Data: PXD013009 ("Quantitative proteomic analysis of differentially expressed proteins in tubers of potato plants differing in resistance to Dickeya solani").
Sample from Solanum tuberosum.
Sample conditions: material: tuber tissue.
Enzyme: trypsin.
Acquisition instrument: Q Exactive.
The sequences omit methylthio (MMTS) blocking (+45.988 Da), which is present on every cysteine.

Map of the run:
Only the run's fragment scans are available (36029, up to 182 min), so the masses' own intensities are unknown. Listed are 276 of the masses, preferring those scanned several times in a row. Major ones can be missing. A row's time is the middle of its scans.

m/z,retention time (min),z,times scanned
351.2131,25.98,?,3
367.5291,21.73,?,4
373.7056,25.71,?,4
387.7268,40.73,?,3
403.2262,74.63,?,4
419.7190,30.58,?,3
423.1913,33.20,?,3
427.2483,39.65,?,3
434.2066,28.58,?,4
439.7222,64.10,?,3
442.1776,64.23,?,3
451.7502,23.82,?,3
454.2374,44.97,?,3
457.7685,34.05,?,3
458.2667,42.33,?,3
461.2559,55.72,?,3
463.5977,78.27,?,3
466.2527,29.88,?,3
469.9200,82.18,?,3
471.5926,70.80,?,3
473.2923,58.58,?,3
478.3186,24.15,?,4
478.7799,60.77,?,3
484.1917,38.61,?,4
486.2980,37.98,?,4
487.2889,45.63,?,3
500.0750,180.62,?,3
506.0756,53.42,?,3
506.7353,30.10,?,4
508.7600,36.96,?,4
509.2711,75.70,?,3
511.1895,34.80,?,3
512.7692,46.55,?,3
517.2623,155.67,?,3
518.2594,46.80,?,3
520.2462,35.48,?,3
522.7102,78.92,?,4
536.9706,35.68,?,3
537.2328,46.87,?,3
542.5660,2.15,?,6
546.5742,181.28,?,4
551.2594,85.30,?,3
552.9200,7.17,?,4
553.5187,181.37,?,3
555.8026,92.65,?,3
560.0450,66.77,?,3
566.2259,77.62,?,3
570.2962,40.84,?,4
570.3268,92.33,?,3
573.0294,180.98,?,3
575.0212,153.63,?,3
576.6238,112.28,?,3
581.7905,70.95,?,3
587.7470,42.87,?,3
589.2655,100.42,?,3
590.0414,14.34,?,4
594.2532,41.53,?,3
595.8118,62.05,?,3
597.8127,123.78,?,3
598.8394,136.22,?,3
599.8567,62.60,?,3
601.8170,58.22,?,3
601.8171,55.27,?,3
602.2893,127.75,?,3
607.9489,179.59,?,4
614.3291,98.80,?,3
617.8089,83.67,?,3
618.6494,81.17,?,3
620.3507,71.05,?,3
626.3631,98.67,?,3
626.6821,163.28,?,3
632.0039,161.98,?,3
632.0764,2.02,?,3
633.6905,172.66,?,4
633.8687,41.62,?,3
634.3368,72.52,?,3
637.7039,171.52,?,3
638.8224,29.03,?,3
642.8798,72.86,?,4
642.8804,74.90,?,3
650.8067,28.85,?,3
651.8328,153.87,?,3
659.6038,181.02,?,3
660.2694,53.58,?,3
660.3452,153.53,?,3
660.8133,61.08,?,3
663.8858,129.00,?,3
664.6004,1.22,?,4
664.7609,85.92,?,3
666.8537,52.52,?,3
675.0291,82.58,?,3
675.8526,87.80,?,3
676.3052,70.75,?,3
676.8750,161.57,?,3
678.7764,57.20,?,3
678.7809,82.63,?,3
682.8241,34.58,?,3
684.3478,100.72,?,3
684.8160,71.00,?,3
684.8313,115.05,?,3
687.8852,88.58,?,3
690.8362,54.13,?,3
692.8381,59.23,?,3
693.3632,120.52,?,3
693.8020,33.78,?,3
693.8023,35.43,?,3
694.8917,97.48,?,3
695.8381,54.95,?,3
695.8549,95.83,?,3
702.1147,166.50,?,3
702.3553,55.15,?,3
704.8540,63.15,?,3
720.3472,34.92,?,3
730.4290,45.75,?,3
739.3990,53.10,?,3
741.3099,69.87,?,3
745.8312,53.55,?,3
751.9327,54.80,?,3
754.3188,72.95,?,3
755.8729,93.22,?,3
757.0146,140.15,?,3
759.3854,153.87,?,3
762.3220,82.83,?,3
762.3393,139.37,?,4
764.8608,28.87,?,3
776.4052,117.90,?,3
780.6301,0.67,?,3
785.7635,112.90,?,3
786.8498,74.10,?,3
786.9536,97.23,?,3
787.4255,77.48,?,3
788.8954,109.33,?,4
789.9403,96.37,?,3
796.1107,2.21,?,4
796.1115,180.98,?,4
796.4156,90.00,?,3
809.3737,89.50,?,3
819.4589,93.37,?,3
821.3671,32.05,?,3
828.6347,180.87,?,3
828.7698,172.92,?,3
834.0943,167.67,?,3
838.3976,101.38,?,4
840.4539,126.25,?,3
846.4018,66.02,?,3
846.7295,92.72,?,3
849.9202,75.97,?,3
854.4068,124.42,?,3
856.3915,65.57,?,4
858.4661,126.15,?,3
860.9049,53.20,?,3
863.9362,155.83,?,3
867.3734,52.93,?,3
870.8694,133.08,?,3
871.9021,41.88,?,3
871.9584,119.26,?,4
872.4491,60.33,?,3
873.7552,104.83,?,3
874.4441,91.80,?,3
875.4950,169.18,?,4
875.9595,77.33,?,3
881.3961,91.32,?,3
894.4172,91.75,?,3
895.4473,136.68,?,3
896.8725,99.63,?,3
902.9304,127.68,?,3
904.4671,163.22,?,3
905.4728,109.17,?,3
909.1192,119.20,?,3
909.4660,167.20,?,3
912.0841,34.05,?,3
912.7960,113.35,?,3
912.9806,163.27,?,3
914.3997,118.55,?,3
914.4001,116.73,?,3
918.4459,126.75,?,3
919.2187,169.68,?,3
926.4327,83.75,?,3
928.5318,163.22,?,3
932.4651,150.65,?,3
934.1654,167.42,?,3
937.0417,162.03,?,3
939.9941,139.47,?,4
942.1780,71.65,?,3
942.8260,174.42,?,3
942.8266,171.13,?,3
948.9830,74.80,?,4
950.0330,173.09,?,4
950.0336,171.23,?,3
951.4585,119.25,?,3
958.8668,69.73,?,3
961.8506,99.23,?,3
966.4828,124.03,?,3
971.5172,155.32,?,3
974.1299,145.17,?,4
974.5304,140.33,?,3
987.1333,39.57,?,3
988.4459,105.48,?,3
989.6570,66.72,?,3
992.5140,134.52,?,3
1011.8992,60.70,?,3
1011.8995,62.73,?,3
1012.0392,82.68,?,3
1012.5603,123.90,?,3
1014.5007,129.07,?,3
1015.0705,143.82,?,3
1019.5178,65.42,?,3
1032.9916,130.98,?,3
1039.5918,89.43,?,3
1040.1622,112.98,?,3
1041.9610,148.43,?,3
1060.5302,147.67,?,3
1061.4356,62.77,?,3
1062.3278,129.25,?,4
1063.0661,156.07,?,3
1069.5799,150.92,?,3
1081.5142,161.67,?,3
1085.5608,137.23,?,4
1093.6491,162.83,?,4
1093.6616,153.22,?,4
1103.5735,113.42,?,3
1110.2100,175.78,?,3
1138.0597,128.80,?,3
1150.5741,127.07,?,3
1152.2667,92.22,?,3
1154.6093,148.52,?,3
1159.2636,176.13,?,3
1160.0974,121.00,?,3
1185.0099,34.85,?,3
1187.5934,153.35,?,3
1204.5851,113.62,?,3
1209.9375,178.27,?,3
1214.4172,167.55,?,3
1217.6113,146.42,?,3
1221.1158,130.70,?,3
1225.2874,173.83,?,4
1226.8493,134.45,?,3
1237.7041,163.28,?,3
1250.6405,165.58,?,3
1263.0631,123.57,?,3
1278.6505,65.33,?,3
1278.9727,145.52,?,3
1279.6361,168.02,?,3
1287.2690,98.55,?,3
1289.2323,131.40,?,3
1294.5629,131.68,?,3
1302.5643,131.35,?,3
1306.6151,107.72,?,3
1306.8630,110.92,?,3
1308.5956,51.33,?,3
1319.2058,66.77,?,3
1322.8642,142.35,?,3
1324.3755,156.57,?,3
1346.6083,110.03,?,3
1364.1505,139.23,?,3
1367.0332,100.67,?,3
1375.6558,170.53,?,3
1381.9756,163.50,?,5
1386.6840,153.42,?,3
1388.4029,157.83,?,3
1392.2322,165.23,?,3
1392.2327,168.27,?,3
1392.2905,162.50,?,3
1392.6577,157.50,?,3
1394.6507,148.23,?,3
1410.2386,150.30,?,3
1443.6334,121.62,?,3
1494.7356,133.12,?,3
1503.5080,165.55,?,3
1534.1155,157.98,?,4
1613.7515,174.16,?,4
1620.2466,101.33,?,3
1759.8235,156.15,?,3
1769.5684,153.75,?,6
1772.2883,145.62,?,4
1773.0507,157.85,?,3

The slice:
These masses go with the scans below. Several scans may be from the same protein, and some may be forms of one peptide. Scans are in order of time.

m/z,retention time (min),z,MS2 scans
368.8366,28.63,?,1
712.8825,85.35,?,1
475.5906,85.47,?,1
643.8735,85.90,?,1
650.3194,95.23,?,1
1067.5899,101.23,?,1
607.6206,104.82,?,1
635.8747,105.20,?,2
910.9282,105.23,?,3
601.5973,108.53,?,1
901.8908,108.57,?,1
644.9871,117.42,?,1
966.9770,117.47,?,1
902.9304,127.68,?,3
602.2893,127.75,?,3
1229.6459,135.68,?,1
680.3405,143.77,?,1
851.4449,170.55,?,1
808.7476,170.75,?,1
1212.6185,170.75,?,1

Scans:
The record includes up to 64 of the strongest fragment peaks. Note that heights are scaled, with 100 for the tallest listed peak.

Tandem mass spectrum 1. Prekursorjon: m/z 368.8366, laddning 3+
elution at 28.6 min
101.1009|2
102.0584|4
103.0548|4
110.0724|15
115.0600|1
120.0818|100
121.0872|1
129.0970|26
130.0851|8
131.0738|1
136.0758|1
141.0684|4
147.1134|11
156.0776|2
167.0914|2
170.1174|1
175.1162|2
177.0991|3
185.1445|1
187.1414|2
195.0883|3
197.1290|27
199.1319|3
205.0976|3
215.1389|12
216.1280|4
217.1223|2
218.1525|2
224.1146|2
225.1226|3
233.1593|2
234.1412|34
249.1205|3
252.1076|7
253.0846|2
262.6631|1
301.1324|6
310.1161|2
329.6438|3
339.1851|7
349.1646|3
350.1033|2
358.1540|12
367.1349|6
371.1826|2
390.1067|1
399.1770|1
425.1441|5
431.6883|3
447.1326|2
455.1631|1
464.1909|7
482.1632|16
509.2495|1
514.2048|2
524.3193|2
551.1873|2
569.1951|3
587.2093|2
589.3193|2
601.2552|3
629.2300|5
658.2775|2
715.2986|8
Assignments: 147.1134 y1 +K, 234.1412 y2 +S, 464.1909 y4 +DD, 601.2552 y5 +H, 301.1324 y5²⁺, 658.2775 y6 +G, 329.6438 y6²⁺, 715.2986 y7 +G, 358.1540 y7²⁺, 431.6883 y8²⁺ +F, 130.0851 y1-NH3, 217.1223 y2-NH3, 225.1226 b2-H2O, 215.1389 a2, 167.0914 internal GH-CO, 195.0883 internal GH, 205.0976 internal FG, 252.1076 internal GGH, 310.1161 internal GHD, 367.1349 internal GGHD, 399.1770 internal FGGH, 425.1441 internal GHDD, 110.0724 Imm-H, 120.0818 Imm-F
Plausible peptides:
  ELFGGHDDSK (confidence 99%)
From: a variant or close relative of Probable linoleate 9S-lipoxygenase 8 (LOX1.8, O22508)

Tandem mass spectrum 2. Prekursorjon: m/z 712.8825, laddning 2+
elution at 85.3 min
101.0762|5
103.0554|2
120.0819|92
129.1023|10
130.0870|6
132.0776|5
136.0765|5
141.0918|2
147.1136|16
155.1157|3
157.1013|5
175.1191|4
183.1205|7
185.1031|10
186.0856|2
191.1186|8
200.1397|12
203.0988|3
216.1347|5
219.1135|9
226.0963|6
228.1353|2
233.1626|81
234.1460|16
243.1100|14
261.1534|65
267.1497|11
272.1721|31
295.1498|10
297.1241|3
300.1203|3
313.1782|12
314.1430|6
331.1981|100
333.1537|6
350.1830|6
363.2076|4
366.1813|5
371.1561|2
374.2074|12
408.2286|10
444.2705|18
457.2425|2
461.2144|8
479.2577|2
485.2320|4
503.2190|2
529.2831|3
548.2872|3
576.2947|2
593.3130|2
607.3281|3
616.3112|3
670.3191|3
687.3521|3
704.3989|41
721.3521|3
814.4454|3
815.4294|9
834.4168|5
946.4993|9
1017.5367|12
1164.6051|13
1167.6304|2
Assignments: 147.1136 y1 +K, 234.1460 y2 +S, 331.1981 y3 +P, 704.3989 y6 +PYL, 946.4993 y8 +NQ, 1017.5367 y9 +A, 1164.6051 y10 +F, 408.2286 b3 +IFF, 593.3130 b5 +AN, 129.1023 y1-H2O, 130.0870 y1-NH3, 216.1347 y2-H2O, 814.4454 y7-H2O, 815.4294 y7-NH3, 233.1626 a2, 186.0856 internal AN, 191.1186 internal FA-CO, 219.1135 internal FA, 243.1100 internal NQ, 333.1537 internal FAN, 366.1813 internal FFA, 374.2074 internal PYL, 461.2144 internal FANQ, 120.0819 Imm-F, 136.0765 Imm-Y
Plausible peptides:
  IFFANQPYLPSK (confidence 99%)
From: a variant or close relative of Probable linoleate 9S-lipoxygenase 8 (LOX1.8, O22508)

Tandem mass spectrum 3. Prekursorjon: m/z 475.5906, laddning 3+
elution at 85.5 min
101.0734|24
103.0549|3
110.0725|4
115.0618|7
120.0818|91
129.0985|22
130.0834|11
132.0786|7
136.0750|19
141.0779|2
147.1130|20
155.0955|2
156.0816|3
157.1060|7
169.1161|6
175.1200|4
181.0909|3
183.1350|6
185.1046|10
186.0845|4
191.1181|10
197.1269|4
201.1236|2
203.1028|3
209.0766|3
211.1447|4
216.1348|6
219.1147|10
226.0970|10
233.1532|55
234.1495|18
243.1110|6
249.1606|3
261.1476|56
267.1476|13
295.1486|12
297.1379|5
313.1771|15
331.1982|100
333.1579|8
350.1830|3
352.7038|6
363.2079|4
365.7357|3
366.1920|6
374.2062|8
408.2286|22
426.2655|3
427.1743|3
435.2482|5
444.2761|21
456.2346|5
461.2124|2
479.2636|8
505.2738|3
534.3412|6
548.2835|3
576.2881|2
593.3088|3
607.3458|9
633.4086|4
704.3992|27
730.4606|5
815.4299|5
The same neutral mass as scan 2, in a different charge state and at about the same time. The peaks in common include scan 2's b3, b5, y1, y3 and y6.
Assignments: 147.1130 y1 +K, 331.1982 y3 +PS, 607.3458 y5 +YL, 704.3992 y6 +P, 352.7038 y6²⁺, 408.2286 b3 +IFF, 479.2636 b4 +A, 593.3088 b5 +N, 216.1348 y2-H2O, 815.4299 y7-NH3, 576.2881 b5-NH3, 191.1181 internal FA-CO, 211.1447 internal LP, 219.1147 internal FA, 243.1110 internal NQ, 333.1579 internal FAN, 374.2062 internal PYL, 461.2124 internal FANQ, 120.0818 Imm-F, 136.0750 Imm-Y
Plausible peptides:
  IFFANQPYLPSK (confidence 99%)
From: a variant or close relative of Probable linoleate 9S-lipoxygenase 8 (LOX1.8, O22508)

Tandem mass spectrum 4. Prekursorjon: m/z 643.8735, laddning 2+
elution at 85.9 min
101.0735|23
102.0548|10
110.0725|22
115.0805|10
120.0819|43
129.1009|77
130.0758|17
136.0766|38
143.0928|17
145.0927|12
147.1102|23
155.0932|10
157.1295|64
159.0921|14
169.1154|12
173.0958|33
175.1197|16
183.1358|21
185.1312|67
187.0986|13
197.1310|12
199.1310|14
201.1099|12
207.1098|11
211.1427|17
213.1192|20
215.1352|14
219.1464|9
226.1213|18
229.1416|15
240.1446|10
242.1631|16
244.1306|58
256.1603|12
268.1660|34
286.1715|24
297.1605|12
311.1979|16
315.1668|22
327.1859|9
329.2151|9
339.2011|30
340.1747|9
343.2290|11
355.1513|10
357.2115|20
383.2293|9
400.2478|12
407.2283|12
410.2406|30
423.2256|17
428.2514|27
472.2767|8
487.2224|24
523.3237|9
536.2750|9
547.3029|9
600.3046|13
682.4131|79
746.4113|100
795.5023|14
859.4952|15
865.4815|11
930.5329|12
Assignments: 147.1102 y1 +K, 407.2283 y3 +M[Oxidation]I, 536.2750 y4 +E, 746.4113 y6 +PL, 859.4952 y7 +I, 930.5329 y8 +A, 185.1312 b2 +AL, 286.1715 b3 +T, 357.2115 b4 +A, 428.2514 b5 +A, 129.1009 y1-H2O, 472.2767 y4-CH4SO, 682.4131 y6-CH4SO, 795.5023 y7-CH4SO, 268.1660 b3-H2O, 339.2011 b4-H2O, 410.2406 b5-H2O, 523.3237 b6-H2O, 244.1306 internal TAA, 487.2224 internal PLEM[Oxidation], 600.3046 internal PLEM[Oxidation]I, 102.0548 Imm-E
Plausible peptides:
  ALTAAIPLEM[Oxidation]IK (confidence 99%)
From: a variant or close relative of Probable linoleate 9S-lipoxygenase 8 (LOX1.8, O22508)

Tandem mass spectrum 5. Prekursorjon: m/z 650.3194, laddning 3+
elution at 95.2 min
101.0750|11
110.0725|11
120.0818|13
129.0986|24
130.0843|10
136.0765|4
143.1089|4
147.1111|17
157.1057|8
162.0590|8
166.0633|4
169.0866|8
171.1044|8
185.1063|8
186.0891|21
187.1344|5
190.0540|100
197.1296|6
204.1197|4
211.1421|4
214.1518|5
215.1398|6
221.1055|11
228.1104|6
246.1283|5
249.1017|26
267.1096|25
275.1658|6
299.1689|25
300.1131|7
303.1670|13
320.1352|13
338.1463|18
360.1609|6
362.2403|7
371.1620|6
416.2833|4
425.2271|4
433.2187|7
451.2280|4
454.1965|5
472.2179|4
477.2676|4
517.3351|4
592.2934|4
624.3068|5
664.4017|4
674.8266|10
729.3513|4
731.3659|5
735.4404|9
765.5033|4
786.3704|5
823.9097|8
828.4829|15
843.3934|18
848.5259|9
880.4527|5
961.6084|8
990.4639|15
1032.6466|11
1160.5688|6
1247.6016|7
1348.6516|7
Assignments: 147.1111 y1 +K, 362.2403 y3 +SK, 477.2676 y4 +D, 592.2934 y5 +D, 729.3513 y6 +H, 786.3704 y7 +G, 843.3934 y8 +G, 990.4639 y9 +F, 1160.5688 y11 +GL, 1247.6016 y12 +S, 624.3068 y12²⁺, 1348.6516 y13 +T, 674.8266 y13²⁺, 731.3659 y14²⁺ +I, 823.9097 y16²⁺ +GQ, 880.4527 y17²⁺ +I, 190.0540 b1 +[Acetyl]-M[Oxidation], 360.1609 b3 +IG, 130.0843 y1-NH3, 162.0590 a1, 186.0891 internal GQ, 197.1296 internal IT-H2O, 215.1398 internal IT, 299.1689 internal IGQ, 110.0725 Imm-H, 120.0818 Imm-F
Plausible peptides:
  [Acetyl]-M[Oxidation]IGQITSGLFGGHDDSKK (confidence 99%)
From: Probable linoleate 9S-lipoxygenase 8 (LOX1.8, O22508) (or a close relative)

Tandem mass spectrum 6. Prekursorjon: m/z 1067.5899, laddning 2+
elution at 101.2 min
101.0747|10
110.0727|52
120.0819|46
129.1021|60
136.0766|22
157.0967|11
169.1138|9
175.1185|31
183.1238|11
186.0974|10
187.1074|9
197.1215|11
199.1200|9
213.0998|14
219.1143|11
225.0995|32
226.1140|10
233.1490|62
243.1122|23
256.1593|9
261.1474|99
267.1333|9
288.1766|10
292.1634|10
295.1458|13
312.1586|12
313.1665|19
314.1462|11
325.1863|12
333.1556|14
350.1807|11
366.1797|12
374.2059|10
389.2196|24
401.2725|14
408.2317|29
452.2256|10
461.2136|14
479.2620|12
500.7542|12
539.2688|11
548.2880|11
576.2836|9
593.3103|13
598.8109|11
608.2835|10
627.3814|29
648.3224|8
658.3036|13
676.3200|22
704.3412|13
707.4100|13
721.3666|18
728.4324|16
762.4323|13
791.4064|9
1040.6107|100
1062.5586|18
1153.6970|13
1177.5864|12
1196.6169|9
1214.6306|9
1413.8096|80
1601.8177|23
Against scan 2, this peptide measures about 709.41 Da heavier. The peaks in common include scan 2's b3 and b5. Shifted by that mass: scan 2's y3 to 1040.6107 (y9 here), y6 to 1413.8096 (y12 here).
Assignments: 175.1185 y1 +R, 627.3814 y5, 728.4324 y6 +T, 1040.6107 y9 +PSK, 1153.6970 y10 +L, 1413.8096 y12 +PY, 707.4100 y12²⁺, 408.2317 b3 +IFF, 479.2620 b4 +A, 593.3103 b5 +N, 721.3666 b6 +Q, 762.4323 y13-H2O²⁺, 576.2836 b5-NH3, 704.3412 b6-NH3, 314.1462 internal ANQ, 333.1556 internal FAN, 366.1797 internal FFA, 374.2059 internal PYL, 461.2136 internal FANQ, 120.0819 Imm-F, 136.0766 Imm-Y
Plausible peptides:
  IFFANQPYLPSKTPELLR (confidence 99%)
From: a variant or close relative of Probable linoleate 9S-lipoxygenase 8 (LOX1.8, O22508)
Probably co-isolated: HSVGASHPVQLTPYKPDVLDASILWTESR/3 at m/z 1068.55, with 225.0995 b2, 452.2256 b5, 676.3200 b7, 791.4064 y6, 1062.5586 y9, 1177.5864 y10, 1214.6306 b12, 1601.8177 y14

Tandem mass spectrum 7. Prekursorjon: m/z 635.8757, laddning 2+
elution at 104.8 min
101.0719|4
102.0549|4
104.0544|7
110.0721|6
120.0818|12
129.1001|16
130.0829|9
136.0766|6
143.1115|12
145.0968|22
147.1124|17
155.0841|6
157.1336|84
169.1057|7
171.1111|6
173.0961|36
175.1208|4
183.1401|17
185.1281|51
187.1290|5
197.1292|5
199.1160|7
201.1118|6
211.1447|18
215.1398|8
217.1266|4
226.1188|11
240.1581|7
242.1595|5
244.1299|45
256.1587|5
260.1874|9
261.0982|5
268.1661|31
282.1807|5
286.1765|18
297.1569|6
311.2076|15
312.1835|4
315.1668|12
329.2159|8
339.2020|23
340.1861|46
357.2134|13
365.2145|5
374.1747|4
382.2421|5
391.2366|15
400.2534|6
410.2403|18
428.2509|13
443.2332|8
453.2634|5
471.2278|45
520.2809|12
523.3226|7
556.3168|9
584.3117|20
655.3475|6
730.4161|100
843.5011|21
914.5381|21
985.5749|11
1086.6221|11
Compared with scan 4, this peptide measures about 16.00 Da lighter. The peaks in common include scan 4's b2, b3, b4, b5 and y1. Shifted by that mass: scan 4's y3 to 391.2366, y4 to 520.2809, y6 to 730.4161, y7 to 843.5011, y8 to 914.5381.
Assignments: 147.1124 y1 +K, 391.2366 y3 +MI, 520.2809 y4 +E, 730.4161 y6 +PL, 843.5011 y7 +I, 914.5381 y8 +A, 985.5749 y9 +A, 1086.6221 y10 +T, 185.1281 b2 +AL, 286.1765 b3 +T, 357.2134 b4 +A, 428.2509 b5 +A, 268.1661 b3-H2O, 339.2020 b4-H2O, 410.2403 b5-H2O, 523.3226 b6-H2O, 157.1336 a2, 329.2159 a4, 400.2534 a5, 197.1292 internal LT-H2O, 211.1447 internal IP, 215.1398 internal LT, 226.1188 internal TAA-H2O, 244.1299 internal TAA, 282.1807 internal AIP, 340.1861 internal PLE, 374.1747 internal LEM, 471.2278 internal PLEM, 584.3117 internal PLEMI, 102.0549 Imm-E, 104.0544 Imm-M
Plausible peptides:
  ALTAAIPLEMIK (confidence 99%)
From: a variant or close relative of Probable linoleate 9S-lipoxygenase 8 (LOX1.8, O22508)

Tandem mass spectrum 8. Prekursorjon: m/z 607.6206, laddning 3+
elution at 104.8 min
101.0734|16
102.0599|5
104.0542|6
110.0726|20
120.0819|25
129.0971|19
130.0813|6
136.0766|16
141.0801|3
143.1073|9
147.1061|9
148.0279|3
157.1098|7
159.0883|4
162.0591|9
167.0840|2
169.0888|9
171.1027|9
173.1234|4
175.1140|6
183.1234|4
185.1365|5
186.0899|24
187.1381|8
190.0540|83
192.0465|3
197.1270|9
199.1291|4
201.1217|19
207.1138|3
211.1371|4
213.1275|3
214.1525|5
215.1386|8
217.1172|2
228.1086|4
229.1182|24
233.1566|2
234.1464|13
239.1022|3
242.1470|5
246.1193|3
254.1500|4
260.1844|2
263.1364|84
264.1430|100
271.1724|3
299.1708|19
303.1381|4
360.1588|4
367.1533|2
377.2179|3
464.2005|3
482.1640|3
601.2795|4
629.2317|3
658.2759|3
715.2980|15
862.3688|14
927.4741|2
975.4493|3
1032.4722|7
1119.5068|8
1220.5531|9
Relative to scan 5, this peptide measures about 128.10 Da lighter. Shared peaks include scan 5's b1 and b3. Moved by the same mass: that scan's y3 to 234.1464 (y2 here), y5 to 464.2005 (y4 here), y7 to 658.2759 (y6 here), y8 to 715.2980 (y7 here), y9 to 862.3688 (y8 here).
Assignments: 234.1464 y2 +SK, 464.2005 y4 +DD, 658.2759 y6 +GH, 715.2980 y7 +G, 862.3688 y8 +F, 975.4493 y9 +L, 1032.4722 y10 +G, 1119.5068 y11 +S, 1220.5531 y12 +T, 190.0540 b1 +[Acetyl]-M[Oxidation], 303.1381 b2 +I, 360.1588 b3 +G, 217.1172 y2-NH3, 162.0591 a1, 299.1708 internal IGQ, 104.0542 Imm-M, 110.0726 Imm-H, 120.0819 Imm-F
Plausible peptides:
  [Acetyl]-M[Oxidation]IGQITSGLFGGHDDSK (confidence 99%)
From: Probable linoleate 9S-lipoxygenase 8 (LOX1.8, O22508) (or a close relative)

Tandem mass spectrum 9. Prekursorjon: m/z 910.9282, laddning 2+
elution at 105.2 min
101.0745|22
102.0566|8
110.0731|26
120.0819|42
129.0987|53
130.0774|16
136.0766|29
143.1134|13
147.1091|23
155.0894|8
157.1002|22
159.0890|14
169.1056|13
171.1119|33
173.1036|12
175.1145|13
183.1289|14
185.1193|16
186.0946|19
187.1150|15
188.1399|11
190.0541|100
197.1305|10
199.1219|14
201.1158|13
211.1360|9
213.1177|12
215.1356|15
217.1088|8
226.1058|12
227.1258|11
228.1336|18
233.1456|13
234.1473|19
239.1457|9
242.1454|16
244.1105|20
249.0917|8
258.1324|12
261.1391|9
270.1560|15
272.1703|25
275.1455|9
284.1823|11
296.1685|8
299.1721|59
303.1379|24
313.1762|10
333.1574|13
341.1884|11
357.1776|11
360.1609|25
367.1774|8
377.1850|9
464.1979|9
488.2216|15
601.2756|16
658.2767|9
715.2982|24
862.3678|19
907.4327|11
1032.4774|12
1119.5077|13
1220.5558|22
Same neutral mass as scan 8, in a different charge state and at about the same time. The peaks in common include scan 8's y2, y4, y6, y7, y8, y10, y11 and y12.
Assignments: 234.1473 y2 +SK, 464.1979 y4 +DD, 658.2767 y6 +GH, 715.2982 y7 +G, 862.3678 y8 +F, 1032.4774 y10 +GL, 1119.5077 y11 +S, 1220.5558 y12 +T, 190.0541 b1 +[Acetyl]-M[Oxidation], 303.1379 b2 +I, 360.1609 b3 +G, 488.2216 b4 +Q, 275.1455 a2, 299.1721 internal IGQ, 110.0731 Imm-H, 120.0819 Imm-F
Plausible peptides:
  [Acetyl]-M[Oxidation]IGQITSGLFGGHDDSK (confidence 99%)
From: Probable linoleate 9S-lipoxygenase 8 (LOX1.8, O22508) (or a close relative)

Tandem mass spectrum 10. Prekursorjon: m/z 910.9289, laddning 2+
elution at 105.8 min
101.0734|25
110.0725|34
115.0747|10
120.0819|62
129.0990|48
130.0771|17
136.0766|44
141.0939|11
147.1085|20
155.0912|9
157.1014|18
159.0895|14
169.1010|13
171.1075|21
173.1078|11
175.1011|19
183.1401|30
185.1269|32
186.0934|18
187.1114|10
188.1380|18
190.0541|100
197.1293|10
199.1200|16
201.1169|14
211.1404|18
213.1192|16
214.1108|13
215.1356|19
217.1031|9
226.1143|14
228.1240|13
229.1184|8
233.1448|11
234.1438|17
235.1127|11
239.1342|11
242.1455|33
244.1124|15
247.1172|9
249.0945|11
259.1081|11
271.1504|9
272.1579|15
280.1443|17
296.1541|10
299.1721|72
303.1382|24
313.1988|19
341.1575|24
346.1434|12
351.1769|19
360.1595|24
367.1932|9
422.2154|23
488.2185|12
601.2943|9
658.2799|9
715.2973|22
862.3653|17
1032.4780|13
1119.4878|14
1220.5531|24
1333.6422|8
The same precursor as scan 9. Shared peaks include that scan's b3, b4, y2, y6, y7, y8, y10 and y12.
Assignments: 234.1438 y2 +SK, 658.2799 y6, 715.2973 y7 +G, 862.3653 y8 +F, 1032.4780 y10 +GL, 1220.5531 y12 +TS, 1333.6422 y13 +I, 190.0541 b1 +[Acetyl]-M[Oxidation], 303.1382 b2 +I, 360.1595 b3 +G, 488.2185 b4 +Q, 601.2943 b5 +I, 299.1721 internal IGQ, 110.0725 Imm-H, 120.0819 Imm-F
Plausible peptides:
  [Acetyl]-M[Oxidation]IGQITSGLFGGHDDSK (confidence 99%)
From: Probable linoleate 9S-lipoxygenase 8 (LOX1.8, O22508) (or a close relative)

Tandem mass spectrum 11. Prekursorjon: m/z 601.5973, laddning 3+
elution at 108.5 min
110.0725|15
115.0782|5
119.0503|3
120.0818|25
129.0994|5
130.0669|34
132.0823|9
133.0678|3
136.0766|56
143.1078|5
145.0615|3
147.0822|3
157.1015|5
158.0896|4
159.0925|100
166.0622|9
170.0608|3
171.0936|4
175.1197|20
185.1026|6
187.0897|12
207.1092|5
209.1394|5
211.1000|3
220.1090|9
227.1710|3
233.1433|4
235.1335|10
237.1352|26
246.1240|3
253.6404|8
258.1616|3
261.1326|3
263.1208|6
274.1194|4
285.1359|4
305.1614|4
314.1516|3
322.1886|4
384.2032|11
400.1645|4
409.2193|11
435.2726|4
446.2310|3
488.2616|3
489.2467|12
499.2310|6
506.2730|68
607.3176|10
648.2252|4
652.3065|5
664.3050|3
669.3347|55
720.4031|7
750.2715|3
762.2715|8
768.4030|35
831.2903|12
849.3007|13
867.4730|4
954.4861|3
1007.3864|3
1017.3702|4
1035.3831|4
Assignments: 175.1197 y1 +R, 322.1886 y2 +F, 409.2193 y3 +S, 506.2730 y4 +P, 253.6404 y4²⁺, 669.3347 y5 +Y, 768.4030 y6 +V, 954.4861 y7 +W, 237.1352 b2 +VH, 384.2032 b3 +F, 499.2310 b4 +D, 648.2252 b5 +C, 762.2715 b6 +N, 849.3007 b7 +S, 1035.3831 b8 +W, 305.1614 y2-NH3, 488.2616 y4-H2O, 489.2467 y4-NH3, 652.3065 y5-NH3, 831.2903 b7-H2O, 1017.3702 b8-H2O, 209.1394 a2, 1007.3864 a8, 246.1240 internal SW-CO, 274.1194 internal SW, 285.1359 internal HF, 400.1645 internal HFD, 110.0725 Imm-H, 120.0818 Imm-F, 136.0766 Imm-Y, 159.0925 Imm-W
Plausible peptides:
  VHFDCNSWVYPSFR (confidence 99%)
From: a variant or close relative of Probable linoleate 9S-lipoxygenase 8 (LOX1.8, O22508)

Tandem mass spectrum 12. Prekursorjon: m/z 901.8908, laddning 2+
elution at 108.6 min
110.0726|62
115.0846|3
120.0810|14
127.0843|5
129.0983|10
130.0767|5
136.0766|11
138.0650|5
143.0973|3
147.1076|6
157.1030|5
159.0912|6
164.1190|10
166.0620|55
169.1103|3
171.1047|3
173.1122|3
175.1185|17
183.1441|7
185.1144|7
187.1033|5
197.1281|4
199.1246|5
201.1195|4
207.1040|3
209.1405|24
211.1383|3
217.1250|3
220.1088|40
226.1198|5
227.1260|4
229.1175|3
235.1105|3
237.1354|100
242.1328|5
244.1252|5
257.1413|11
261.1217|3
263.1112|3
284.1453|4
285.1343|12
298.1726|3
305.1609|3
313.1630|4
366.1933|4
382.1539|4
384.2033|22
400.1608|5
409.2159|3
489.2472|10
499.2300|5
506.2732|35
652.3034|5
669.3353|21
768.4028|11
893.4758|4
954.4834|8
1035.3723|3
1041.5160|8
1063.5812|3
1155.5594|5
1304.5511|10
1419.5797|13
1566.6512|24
The same neutral mass as scan 11, at another charge and at about the same time. The peaks in common include scan 11's b4, b8, y1, y3, y4, y5, y6 and y7.
Assignments: 175.1185 y1 +R, 409.2159 y3 +SF, 506.2732 y4 +P, 669.3353 y5 +Y, 768.4028 y6 +V, 954.4834 y7 +W, 1041.5160 y8 +S, 1155.5594 y9 +N, 1304.5511 y10 +C, 1419.5797 y11 +D, 1566.6512 y12 +F, 237.1354 b2 +VH, 384.2033 b3 +F, 499.2300 b4 +D, 1035.3723 b8, 305.1609 y2-NH3, 489.2472 y4-NH3, 652.3034 y5-NH3, 366.1933 b3-H2O, 209.1405 a2, 257.1413 internal HF-CO, 261.1217 internal YP, 285.1343 internal HF, 400.1608 internal HFD, 110.0726 Imm-H, 120.0810 Imm-F, 136.0766 Imm-Y, 159.0912 Imm-W
Plausible peptides:
  VHFDCNSWVYPSFR (confidence 99%)
From: a variant or close relative of Probable linoleate 9S-lipoxygenase 8 (LOX1.8, O22508)

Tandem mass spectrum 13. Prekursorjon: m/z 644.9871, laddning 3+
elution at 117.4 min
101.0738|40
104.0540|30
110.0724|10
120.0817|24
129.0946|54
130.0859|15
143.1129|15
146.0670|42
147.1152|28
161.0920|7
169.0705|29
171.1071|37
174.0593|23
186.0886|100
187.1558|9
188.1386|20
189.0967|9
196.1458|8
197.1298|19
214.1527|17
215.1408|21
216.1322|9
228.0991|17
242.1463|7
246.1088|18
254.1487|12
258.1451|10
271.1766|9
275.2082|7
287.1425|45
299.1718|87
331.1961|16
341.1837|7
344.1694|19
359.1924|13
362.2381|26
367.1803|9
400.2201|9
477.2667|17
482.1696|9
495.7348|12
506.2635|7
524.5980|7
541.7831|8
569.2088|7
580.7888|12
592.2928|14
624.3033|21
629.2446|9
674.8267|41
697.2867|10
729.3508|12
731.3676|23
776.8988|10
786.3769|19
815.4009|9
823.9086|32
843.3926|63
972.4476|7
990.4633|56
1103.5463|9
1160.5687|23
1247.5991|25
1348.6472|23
Against scan 5, this peptide measures about 16.00 Da lighter. The peaks in common include that scan's y9, y11, y12, y12²⁺, y13, y13²⁺, y14²⁺ and y16²⁺. Shifted by that mass: scan 5's b1 to 174.0593.
Assignments: 147.1152 y1 +K, 275.2082 y2 +K, 362.2381 y3 +S, 477.2667 y4 +D, 592.2928 y5 +D, 729.3508 y6 +H, 786.3769 y7 +G, 843.3926 y8 +G, 990.4633 y9 +F, 495.7348 y9²⁺, 1103.5463 y10 +L, 1160.5687 y11 +G, 580.7888 y11²⁺, 1247.5991 y12 +S, 624.3033 y12²⁺, 1348.6472 y13 +T, 674.8267 y13²⁺, 731.3676 y14²⁺ +I, 823.9086 y16²⁺ +GQ, 174.0593 b1 +[Acetyl]-M, 287.1425 b2 +I, 130.0859 y1-NH3, 972.4476 y9-H2O, 815.4009 y16-NH3²⁺, 186.0886 internal GQ, 188.1386 internal SK-CO, 197.1298 internal IT-H2O, 215.1408 internal IT, 216.1322 internal SK, 228.0991 internal TSG-H2O, 246.1088 internal TSG, 258.1451 internal SGL, 299.1718 internal IGQ, 359.1924 internal ITSG, 400.2201 internal GQIT, 104.0540 Imm-M, 110.0724 Imm-H, 120.0817 Imm-F
Plausible peptides:
  [Acetyl]-MIGQITSGLFGGHDDSKK (confidence 99%)
From: Probable linoleate 9S-lipoxygenase 8 (LOX1.8, O22508) (or a close relative)

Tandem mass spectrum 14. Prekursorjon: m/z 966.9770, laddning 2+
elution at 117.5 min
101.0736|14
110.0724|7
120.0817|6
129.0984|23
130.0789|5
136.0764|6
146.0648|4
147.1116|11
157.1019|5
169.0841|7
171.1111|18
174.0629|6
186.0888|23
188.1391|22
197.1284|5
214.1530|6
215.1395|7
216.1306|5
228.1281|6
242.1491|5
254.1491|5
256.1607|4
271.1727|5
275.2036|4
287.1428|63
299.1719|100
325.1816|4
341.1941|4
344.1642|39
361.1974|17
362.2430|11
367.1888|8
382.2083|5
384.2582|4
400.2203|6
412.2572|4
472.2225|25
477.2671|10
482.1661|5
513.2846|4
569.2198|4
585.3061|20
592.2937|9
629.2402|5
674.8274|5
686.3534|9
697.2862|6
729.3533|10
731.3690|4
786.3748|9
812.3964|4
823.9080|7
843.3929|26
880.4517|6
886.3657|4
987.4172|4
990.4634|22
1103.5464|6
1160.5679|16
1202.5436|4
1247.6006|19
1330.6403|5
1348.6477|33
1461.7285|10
Same neutral mass as scan 13, in a different charge state and at about the same time. The peaks in common include scan 13's y9, y10, y11, y12, y13, y13²⁺, y14²⁺ and y16²⁺.
Assignments: 147.1116 y1 +K, 362.2430 y3 +SK, 477.2671 y4 +D, 592.2937 y5 +D, 729.3533 y6 +H, 786.3748 y7 +G, 843.3929 y8 +G, 990.4634 y9 +F, 1103.5464 y10 +L, 1160.5679 y11 +G, 1247.6006 y12 +S, 1348.6477 y13 +T, 674.8274 y13²⁺, 1461.7285 y14 +I, 731.3690 y14²⁺, 823.9080 y16²⁺ +GQ, 880.4517 y17²⁺ +I, 287.1428 b2 +[Acetyl]-MI, 344.1642 b3 +G, 472.2225 b4 +Q, 585.3061 b5 +I, 686.3534 b6 +T, 1330.6403 y13-H2O, 812.3964 b8-H2O, 146.0648 a1, 171.1111 internal IG, 186.0888 internal GQ, 197.1284 internal IT-H2O, 214.1530 internal QI-CO, 215.1395 internal IT, 242.1491 internal QI, 299.1719 internal IGQ, 400.2203 internal GQIT, 412.2572 internal IGQI, 110.0724 Imm-H, 120.0817 Imm-F
Plausible peptides:
  [Acetyl]-MIGQITSGLFGGHDDSKK (confidence 99%)
From: Probable linoleate 9S-lipoxygenase 8 (LOX1.8, O22508) (or a close relative)

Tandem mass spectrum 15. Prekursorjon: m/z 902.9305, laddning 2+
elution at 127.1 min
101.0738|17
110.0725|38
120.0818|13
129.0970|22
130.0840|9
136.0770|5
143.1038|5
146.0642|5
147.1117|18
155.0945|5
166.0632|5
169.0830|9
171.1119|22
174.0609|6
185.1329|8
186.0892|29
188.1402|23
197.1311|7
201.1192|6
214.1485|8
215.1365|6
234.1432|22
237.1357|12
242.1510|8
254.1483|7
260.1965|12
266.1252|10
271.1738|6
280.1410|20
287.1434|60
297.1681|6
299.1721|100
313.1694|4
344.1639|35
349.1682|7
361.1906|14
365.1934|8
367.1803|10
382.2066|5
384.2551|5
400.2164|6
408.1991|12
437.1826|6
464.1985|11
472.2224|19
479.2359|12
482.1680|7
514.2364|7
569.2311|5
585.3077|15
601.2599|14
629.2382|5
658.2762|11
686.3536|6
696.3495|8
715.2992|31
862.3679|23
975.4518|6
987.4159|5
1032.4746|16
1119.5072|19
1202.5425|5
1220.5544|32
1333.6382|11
Compared with scan 8, the neutral mass is about 15.99 Da lighter. Recurring here: scan 8's y4, y6, y7, y8, y9, y10, y11 and y12. Moved by the same mass: that scan's b1 to 174.0609, b2 to 287.1434, b3 to 344.1639.
Assignments: 147.1117 y1 +K, 234.1432 y2 +S, 349.1682 y3 +D, 464.1985 y4 +D, 601.2599 y5 +H, 658.2762 y6 +G, 715.2992 y7 +G, 862.3679 y8 +F, 975.4518 y9 +L, 1032.4746 y10 +G, 1119.5072 y11 +S, 1220.5544 y12 +T, 1333.6382 y13 +I, 174.0609 b1 +[Acetyl]-M, 287.1434 b2 +I, 344.1639 b3 +G, 472.2224 b4 +Q, 585.3077 b5 +I, 686.3536 b6 +T, 130.0840 y1-NH3, 1202.5425 y12-H2O, 146.0642 a1, 171.1119 internal IG, 186.0892 internal GQ, 242.1510 internal QI, 299.1721 internal IGQ, 400.2164 internal GQIT, 110.0725 Imm-H, 120.0818 Imm-F
Plausible peptides:
  [Acetyl]-MIGQITSGLFGGHDDSK (confidence 99%)
From: Probable linoleate 9S-lipoxygenase 8 (LOX1.8, O22508) (or a close relative)

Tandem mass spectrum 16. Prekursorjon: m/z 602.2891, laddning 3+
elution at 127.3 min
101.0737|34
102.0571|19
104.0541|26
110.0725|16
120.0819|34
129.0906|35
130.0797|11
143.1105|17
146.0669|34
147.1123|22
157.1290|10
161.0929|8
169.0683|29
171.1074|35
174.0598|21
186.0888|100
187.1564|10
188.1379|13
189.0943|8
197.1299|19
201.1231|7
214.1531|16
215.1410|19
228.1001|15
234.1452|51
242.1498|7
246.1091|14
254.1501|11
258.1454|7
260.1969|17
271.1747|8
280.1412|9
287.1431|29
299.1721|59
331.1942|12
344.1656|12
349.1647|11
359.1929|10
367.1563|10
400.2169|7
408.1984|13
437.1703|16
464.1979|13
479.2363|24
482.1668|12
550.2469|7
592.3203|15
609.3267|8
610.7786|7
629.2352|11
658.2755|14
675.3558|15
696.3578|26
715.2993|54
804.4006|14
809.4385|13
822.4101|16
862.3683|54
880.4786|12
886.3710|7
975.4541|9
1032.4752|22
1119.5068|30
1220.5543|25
The same neutral mass as scan 15, in a different charge state and at about the same time. The peaks in common include that scan's y4, y6, y7, y8, y9, y10, y11 and y12.
Assignments: 147.1123 y1 +K, 234.1452 y2 +S, 464.1979 y4 +DD, 658.2755 y6 +GH, 715.2993 y7 +G, 862.3683 y8 +F, 975.4541 y9 +L, 1032.4752 y10 +G, 1119.5068 y11 +S, 1220.5543 y12 +T, 610.7786 y12²⁺, 174.0598 b1 +[Acetyl]-M, 287.1431 b2 +I, 344.1656 b3 +G, 228.1001 internal TSG-H2O, 246.1091 internal TSG, 258.1454 internal SGL, 299.1721 internal IGQ, 359.1929 internal ITSG, 400.2169 internal GQIT, 104.0541 Imm-M, 110.0725 Imm-H, 120.0819 Imm-F
Plausible peptides:
  [Acetyl]-MIGQITSGLFGGHDDSK (confidence 99%)
From: Probable linoleate 9S-lipoxygenase 8 (LOX1.8, O22508) (or a close relative)

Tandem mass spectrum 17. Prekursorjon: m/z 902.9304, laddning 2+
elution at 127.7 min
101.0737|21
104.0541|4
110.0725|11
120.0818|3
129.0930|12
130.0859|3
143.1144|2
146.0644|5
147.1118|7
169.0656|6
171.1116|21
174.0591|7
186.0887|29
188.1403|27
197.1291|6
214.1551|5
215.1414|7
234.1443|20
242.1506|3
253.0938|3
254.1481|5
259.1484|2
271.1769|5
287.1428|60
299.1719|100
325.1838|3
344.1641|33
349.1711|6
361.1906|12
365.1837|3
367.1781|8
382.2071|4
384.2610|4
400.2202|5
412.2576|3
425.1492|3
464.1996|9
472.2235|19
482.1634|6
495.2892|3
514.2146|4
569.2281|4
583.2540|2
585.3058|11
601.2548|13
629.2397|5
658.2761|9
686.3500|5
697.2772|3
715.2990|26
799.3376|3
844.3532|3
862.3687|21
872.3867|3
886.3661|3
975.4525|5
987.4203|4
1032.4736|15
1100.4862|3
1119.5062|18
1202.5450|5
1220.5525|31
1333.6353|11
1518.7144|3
The same precursor as scan 15. Shared peaks include that scan's y6, y7, y8, y9, y10, y11, y12 and y13.
Assignments: 147.1118 y1 +K, 234.1443 y2 +S, 349.1711 y3 +D, 464.1996 y4 +D, 601.2548 y5 +H, 658.2761 y6 +G, 715.2990 y7 +G, 862.3687 y8 +F, 975.4525 y9 +L, 1032.4736 y10 +G, 1119.5062 y11 +S, 1220.5525 y12 +T, 1333.6353 y13 +I, 1518.7144 y15 +GQ, 174.0591 b1 +[Acetyl]-M, 287.1428 b2 +I, 344.1641 b3 +G, 472.2235 b4 +Q, 585.3058 b5 +I, 686.3500 b6 +T, 130.0859 y1-NH3, 844.3532 y8-H2O, 1202.5450 y12-H2O, 146.0644 a1, 259.1484 a2, 171.1116 internal IG, 186.0887 internal GQ, 214.1551 internal QI-CO, 242.1506 internal QI, 253.0938 internal HD, 299.1719 internal IGQ, 400.2202 internal GQIT, 412.2576 internal IGQI, 104.0541 Imm-M, 110.0725 Imm-H, 120.0818 Imm-F
Plausible peptides:
  [Acetyl]-MIGQITSGLFGGHDDSK (confidence 99%)
From: Probable linoleate 9S-lipoxygenase 8 (LOX1.8, O22508) (or a close relative)

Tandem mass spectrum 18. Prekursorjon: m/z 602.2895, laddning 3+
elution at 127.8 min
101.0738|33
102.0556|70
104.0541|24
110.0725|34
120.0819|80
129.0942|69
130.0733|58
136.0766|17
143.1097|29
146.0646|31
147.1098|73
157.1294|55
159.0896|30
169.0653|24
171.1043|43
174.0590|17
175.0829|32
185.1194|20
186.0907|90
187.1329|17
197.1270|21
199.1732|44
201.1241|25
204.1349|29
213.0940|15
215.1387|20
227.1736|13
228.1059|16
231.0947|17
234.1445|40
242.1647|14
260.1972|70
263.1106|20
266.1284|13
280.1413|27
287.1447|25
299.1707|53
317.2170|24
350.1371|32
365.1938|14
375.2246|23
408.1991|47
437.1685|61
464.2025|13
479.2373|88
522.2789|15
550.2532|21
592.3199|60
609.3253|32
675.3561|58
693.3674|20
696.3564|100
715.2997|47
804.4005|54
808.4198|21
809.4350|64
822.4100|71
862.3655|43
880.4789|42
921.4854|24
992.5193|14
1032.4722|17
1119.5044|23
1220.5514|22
Same neutral mass as scan 15, in a different charge state. Shared peaks include that scan's b2, y2, y4, y7, y8, y10, y11 and y12.
Assignments: 234.1445 y2 +SK, 464.2025 y4 +DD, 715.2997 y7 +GGH, 862.3655 y8 +F, 1032.4722 y10 +GL, 1119.5044 y11 +S, 1220.5514 y12 +T, 174.0590 b1 +[Acetyl]-M, 287.1447 b2 +I, 146.0646 a1, 104.0541 Imm-M, 110.0725 Imm-H, 120.0819 Imm-F
Plausible peptides:
  [Acetyl]-MIGQITSGLFGGHDDSK (confidence 99%)
From: Probable linoleate 9S-lipoxygenase 8 (LOX1.8, O22508) (or a close relative)

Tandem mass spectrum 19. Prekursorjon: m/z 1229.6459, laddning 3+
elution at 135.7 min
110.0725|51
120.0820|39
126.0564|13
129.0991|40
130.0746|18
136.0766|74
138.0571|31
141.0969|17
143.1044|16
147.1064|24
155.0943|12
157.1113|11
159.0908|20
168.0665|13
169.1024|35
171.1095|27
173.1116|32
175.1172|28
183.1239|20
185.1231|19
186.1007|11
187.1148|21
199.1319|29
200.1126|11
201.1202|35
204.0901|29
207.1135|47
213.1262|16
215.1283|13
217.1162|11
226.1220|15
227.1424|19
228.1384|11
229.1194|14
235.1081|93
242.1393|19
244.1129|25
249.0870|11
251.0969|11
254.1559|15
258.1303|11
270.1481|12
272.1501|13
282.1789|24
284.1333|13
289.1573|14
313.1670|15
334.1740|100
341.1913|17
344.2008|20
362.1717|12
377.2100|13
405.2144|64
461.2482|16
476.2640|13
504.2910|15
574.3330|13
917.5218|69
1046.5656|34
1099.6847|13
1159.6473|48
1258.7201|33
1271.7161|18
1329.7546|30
Assignments: 175.1172 y1 +R, 461.2482 y4 +ATN, 574.3330 y5 +I, 917.5218 y8 +PFV, 1046.5656 y9 +E, 1159.6473 y10 +I, 1258.7201 y11 +V, 1329.7546 y12 +A, 235.1081 b2 +AY, 334.1740 b3 +V, 405.2144 b4 +A, 207.1135 a2, 110.0725 Imm-H, 120.0820 Imm-F, 136.0766 Imm-Y, 159.0908 Imm-W
Plausible peptides:
  AYVAVNDTGVHQLISHWLNTHAVIEPFVIATNR as its M+1 isotope (confidence 90%)

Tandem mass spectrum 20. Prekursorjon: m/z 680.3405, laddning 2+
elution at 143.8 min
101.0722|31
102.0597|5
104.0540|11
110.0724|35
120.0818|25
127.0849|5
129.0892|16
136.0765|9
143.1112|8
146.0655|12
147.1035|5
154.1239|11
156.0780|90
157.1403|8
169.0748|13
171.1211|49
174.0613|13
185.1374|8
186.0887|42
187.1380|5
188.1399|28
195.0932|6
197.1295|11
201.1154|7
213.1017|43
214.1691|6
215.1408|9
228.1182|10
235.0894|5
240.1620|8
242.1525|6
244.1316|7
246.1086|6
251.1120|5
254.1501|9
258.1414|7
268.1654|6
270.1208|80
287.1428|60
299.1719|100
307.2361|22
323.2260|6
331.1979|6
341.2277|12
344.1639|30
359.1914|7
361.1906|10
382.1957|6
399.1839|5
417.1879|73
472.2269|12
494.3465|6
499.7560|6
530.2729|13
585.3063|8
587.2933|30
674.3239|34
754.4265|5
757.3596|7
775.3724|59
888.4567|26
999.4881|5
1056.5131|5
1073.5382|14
Compared with scan 16, the neutral mass is about 445.18 Da lighter. Recurring here: scan 16's b1, b2 and b3. Moved by the same mass: scan 16's y6 to 213.1017 (y2 here), y7 to 270.1208 (y3 here), y8 to 417.1879 (y4 here), y9 to 530.2729 (y5 here), y10 to 587.2933 (y6 here).
Assignments: 156.0780 y1 +H, 213.1017 y2 +G, 270.1208 y3 +G, 417.1879 y4 +F, 530.2729 y5 +L, 587.2933 y6 +G, 674.3239 y7 +S, 775.3724 y8 +T, 888.4567 y9 +I, 1073.5382 y11 +GQ, 174.0613 b1 +[Acetyl]-M, 287.1428 b2 +I, 344.1639 b3 +G, 472.2269 b4 +Q, 585.3063 b5 +I, 757.3596 y8-H2O, 999.4881 y10-NH3, 499.7560 y10-H2O²⁺, 1056.5131 y11-NH3, 146.0655 a1, 186.0887 internal GQ, 197.1295 internal IT-H2O, 215.1408 internal IT, 242.1525 internal QI, 246.1086 internal TSG, 299.1719 internal IGQ, 359.1914 internal ITSG, 101.0722 Imm-Q, 104.0540 Imm-M, 110.0724 Imm-H, 120.0818 Imm-F
Plausible peptides:
  [Acetyl]-MIGQITSGLFGGH (confidence 99%)
From: Probable linoleate 9S-lipoxygenase 8 (LOX1.8, O22508) (or a close relative)

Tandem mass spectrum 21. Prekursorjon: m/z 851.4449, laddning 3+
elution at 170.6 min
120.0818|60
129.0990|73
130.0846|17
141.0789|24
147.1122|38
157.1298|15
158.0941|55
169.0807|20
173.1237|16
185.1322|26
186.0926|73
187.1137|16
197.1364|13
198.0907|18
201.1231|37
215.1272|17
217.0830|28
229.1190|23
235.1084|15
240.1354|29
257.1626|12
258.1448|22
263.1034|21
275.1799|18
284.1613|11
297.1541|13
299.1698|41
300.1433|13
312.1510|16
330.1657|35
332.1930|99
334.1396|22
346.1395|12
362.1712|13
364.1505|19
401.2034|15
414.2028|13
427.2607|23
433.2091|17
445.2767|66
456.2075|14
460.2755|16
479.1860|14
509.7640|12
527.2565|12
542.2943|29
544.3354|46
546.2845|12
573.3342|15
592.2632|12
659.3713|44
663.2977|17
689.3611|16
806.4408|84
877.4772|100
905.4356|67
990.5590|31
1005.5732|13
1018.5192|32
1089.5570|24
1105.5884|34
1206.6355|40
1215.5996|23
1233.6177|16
Assignments: 147.1122 y1 +K, 332.1930 y3 +GQ, 445.2767 y4 +L, 659.3713 y6 +DV, 806.4408 y7 +F, 877.4772 y8 +A, 990.5590 y9 +I, 1105.5884 y10 +D, 1206.6355 y11 +T, 542.2943 b5, 689.3611 b6 +F, 905.4356 b8 +TD, 1018.5192 b9 +L, 509.7640 b9²⁺, 1089.5570 b10 +A, 1233.6177 b12 +GS, 130.0846 y1-NH3, 257.1626 y2-H2O, 258.1448 y2-NH3, 297.1541 b3-NH3, 1215.5996 b12-H2O, 201.1231 internal SL, 217.0830 internal TD, 229.1190 internal LD, 235.1084 internal DF-CO, 263.1034 internal DF, 299.1698 internal NAL, 330.1657 internal TDL, 334.1396 internal AFD, 346.1395 internal DFT-H2O, 362.1712 internal FDV, 364.1505 internal DFT, 401.2034 internal TDLA, 433.2091 internal AFDV, 120.0818 Imm-F
Plausible peptides:
  KNALDFTDLAGSLTDIAFDVLGQK (confidence 99%)
From: a variant or close relative of Probable linoleate 9S-lipoxygenase 8 (LOX1.8, O22508)

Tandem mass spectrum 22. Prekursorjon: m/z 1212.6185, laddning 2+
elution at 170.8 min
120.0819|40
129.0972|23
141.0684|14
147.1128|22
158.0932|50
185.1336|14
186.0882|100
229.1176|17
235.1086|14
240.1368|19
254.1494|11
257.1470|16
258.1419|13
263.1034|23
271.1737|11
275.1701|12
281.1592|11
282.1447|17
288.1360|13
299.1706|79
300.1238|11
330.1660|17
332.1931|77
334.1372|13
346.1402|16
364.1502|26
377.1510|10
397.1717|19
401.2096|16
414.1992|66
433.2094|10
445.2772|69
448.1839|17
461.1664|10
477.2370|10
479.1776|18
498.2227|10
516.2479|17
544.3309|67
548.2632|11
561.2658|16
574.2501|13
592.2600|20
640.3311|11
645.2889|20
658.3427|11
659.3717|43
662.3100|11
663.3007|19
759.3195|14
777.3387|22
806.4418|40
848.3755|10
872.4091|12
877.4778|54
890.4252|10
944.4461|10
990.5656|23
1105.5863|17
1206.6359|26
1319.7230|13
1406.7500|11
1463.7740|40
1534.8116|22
Compared with scan 21, this peptide measures about 128.09 Da lighter. The peaks in common include scan 21's y3, y4, y6, y7, y8, y9, y10 and y11. Moved by the same mass: scan 21's b5 to 414.1992 (b4 here), b6 to 561.2658 (b5 here), b8 to 777.3387 (b7 here), b9 to 890.4252 (b8 here).
Assignments: 147.1128 y1 +K, 275.1701 y2 +Q, 332.1931 y3 +G, 445.2772 y4 +L, 659.3717 y6 +DV, 806.4418 y7 +F, 877.4778 y8 +A, 990.5656 y9 +I, 1105.5863 y10 +D, 1206.6359 y11 +T, 1319.7230 y12 +L, 1406.7500 y13 +S, 1463.7740 y14 +G, 1534.8116 y15 +A, 186.0882 b2 +NA, 299.1706 b3 +L, 414.1992 b4 +D, 561.2658 b5 +F, 662.3100 b6 +T, 777.3387 b7 +D, 890.4252 b8 +L, 258.1419 y2-NH3, 281.1592 b3-H2O, 282.1447 b3-NH3, 397.1717 b4-NH3, 645.2889 b6-NH3, 872.4091 b8-H2O, 944.4461 b9-NH3, 158.0932 a2, 271.1737 a3, 229.1176 internal LD, 235.1086 internal DF-CO, 263.1034 internal DF, 330.1660 internal TDL, 334.1372 internal AFD, 346.1402 internal DFT-H2O, 364.1502 internal DFT, 433.2094 internal AFDV, 477.2370 internal LDFT, 479.1776 internal DFTD, 120.0819 Imm-F
Plausible peptides:
  NALDFTDLAGSLTDIAFDVLGQK (confidence 99%)
From: a variant or close relative of Probable linoleate 9S-lipoxygenase 8 (LOX1.8, O22508)

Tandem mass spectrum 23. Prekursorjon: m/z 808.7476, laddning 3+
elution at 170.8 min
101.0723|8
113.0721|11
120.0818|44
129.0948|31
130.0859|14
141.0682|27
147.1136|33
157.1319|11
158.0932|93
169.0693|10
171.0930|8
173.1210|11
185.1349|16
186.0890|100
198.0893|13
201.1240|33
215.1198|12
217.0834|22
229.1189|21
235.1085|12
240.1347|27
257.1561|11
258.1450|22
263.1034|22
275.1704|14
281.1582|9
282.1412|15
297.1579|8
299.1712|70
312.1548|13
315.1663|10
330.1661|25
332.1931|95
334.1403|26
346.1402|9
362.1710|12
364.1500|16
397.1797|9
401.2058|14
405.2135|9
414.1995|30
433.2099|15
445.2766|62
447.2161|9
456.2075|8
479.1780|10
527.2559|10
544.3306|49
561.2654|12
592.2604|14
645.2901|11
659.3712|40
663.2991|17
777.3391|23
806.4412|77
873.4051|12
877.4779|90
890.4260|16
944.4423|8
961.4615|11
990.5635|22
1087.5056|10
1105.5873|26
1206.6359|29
The same neutral mass as scan 22, in a different charge state and at about the same time. The peaks in common include that scan's y3, y4, y6, y7, y8, y9, y10 and y11.
Assignments: 147.1136 y1 +K, 275.1704 y2 +Q, 332.1931 y3 +G, 445.2766 y4 +L, 659.3712 y6 +DV, 806.4412 y7 +F, 877.4779 y8 +A, 990.5635 y9 +I, 1105.5873 y10 +D, 1206.6359 y11 +T, 186.0890 b2 +NA, 299.1712 b3 +L, 414.1995 b4 +D, 561.2654 b5 +F, 777.3391 b7 +TD, 890.4260 b8 +L, 961.4615 b9 +A, 130.0859 y1-NH3, 258.1450 y2-NH3, 315.1663 y3-NH3, 281.1582 b3-H2O, 282.1412 b3-NH3, 645.2901 b6-NH3, 873.4051 b8-NH3, 944.4423 b9-NH3, 1087.5056 b11-H2O, 158.0932 a2, 201.1240 internal SL, 217.0834 internal TD, 229.1189 internal LD, 235.1085 internal DF-CO, 263.1034 internal DF, 312.1548 internal TDL-H2O, 330.1661 internal TDL, 334.1403 internal AFD, 346.1402 internal DFT-H2O, 362.1710 internal FDV, 364.1500 internal DFT, 401.2058 internal TDLA, 433.2099 internal AFDV, 479.1780 internal DFTD, 101.0723 Imm-Q, 120.0818 Imm-F
Plausible peptides:
  NALDFTDLAGSLTDIAFDVLGQK (confidence 99%)
From: a variant or close relative of Probable linoleate 9S-lipoxygenase 8 (LOX1.8, O22508)

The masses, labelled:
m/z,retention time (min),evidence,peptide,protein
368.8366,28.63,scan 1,ELFGGHDDSK,a variant or close relative of LOX1.8
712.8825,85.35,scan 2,IFFANQPYLPSK,a variant or close relative of LOX1.8
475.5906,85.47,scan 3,IFFANQPYLPSK,a variant or close relative of LOX1.8
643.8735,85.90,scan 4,ALTAAIPLEM[Oxidation]IK,a variant or close relative of LOX1.8
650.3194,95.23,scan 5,[Acetyl]-M[Oxidation]IGQITSGLFGGHDDSKK,LOX1.8 (or a close relative)
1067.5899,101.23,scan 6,IFFANQPYLPSKTPELLR,a variant or close relative of LOX1.8
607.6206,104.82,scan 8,[Acetyl]-M[Oxidation]IGQITSGLFGGHDDSK,LOX1.8 (or a close relative)
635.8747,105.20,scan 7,ALTAAIPLEMIK,a variant or close relative of LOX1.8
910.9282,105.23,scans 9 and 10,[Acetyl]-M[Oxidation]IGQITSGLFGGHDDSK,LOX1.8 (or a close relative)
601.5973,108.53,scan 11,VHFDCNSWVYPSFR,a variant or close relative of LOX1.8
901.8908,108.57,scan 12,VHFDCNSWVYPSFR,a variant or close relative of LOX1.8
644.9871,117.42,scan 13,[Acetyl]-MIGQITSGLFGGHDDSKK,LOX1.8 (or a close relative)
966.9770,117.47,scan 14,[Acetyl]-MIGQITSGLFGGHDDSKK,LOX1.8 (or a close relative)
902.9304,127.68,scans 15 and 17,[Acetyl]-MIGQITSGLFGGHDDSK,LOX1.8 (or a close relative)
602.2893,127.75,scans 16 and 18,[Acetyl]-MIGQITSGLFGGHDDSK,LOX1.8 (or a close relative)
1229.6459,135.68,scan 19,AYVAVNDTGVHQLISHWLNTHAVIEPFVIATNR as its M+1 isotope,-
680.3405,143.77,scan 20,[Acetyl]-MIGQITSGLFGGH,LOX1.8 (or a close relative)
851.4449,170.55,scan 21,KNALDFTDLAGSLTDIAFDVLGQK,a variant or close relative of LOX1.8
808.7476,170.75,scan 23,NALDFTDLAGSLTDIAFDVLGQK,a variant or close relative of LOX1.8
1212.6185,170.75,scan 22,NALDFTDLAGSLTDIAFDVLGQK,a variant or close relative of LOX1.8

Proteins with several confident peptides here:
- Scans 1, 2, 3, 4, 5, 6, 7, 8, 9, 10, 11, 12, 13, 14, 15, 16, 17, 18, 20, 21, 22 and 23: 10 peptides of Probable linoleate 9S-lipoxygenase 8 (LOX1.8, O22508) or of its close relatives.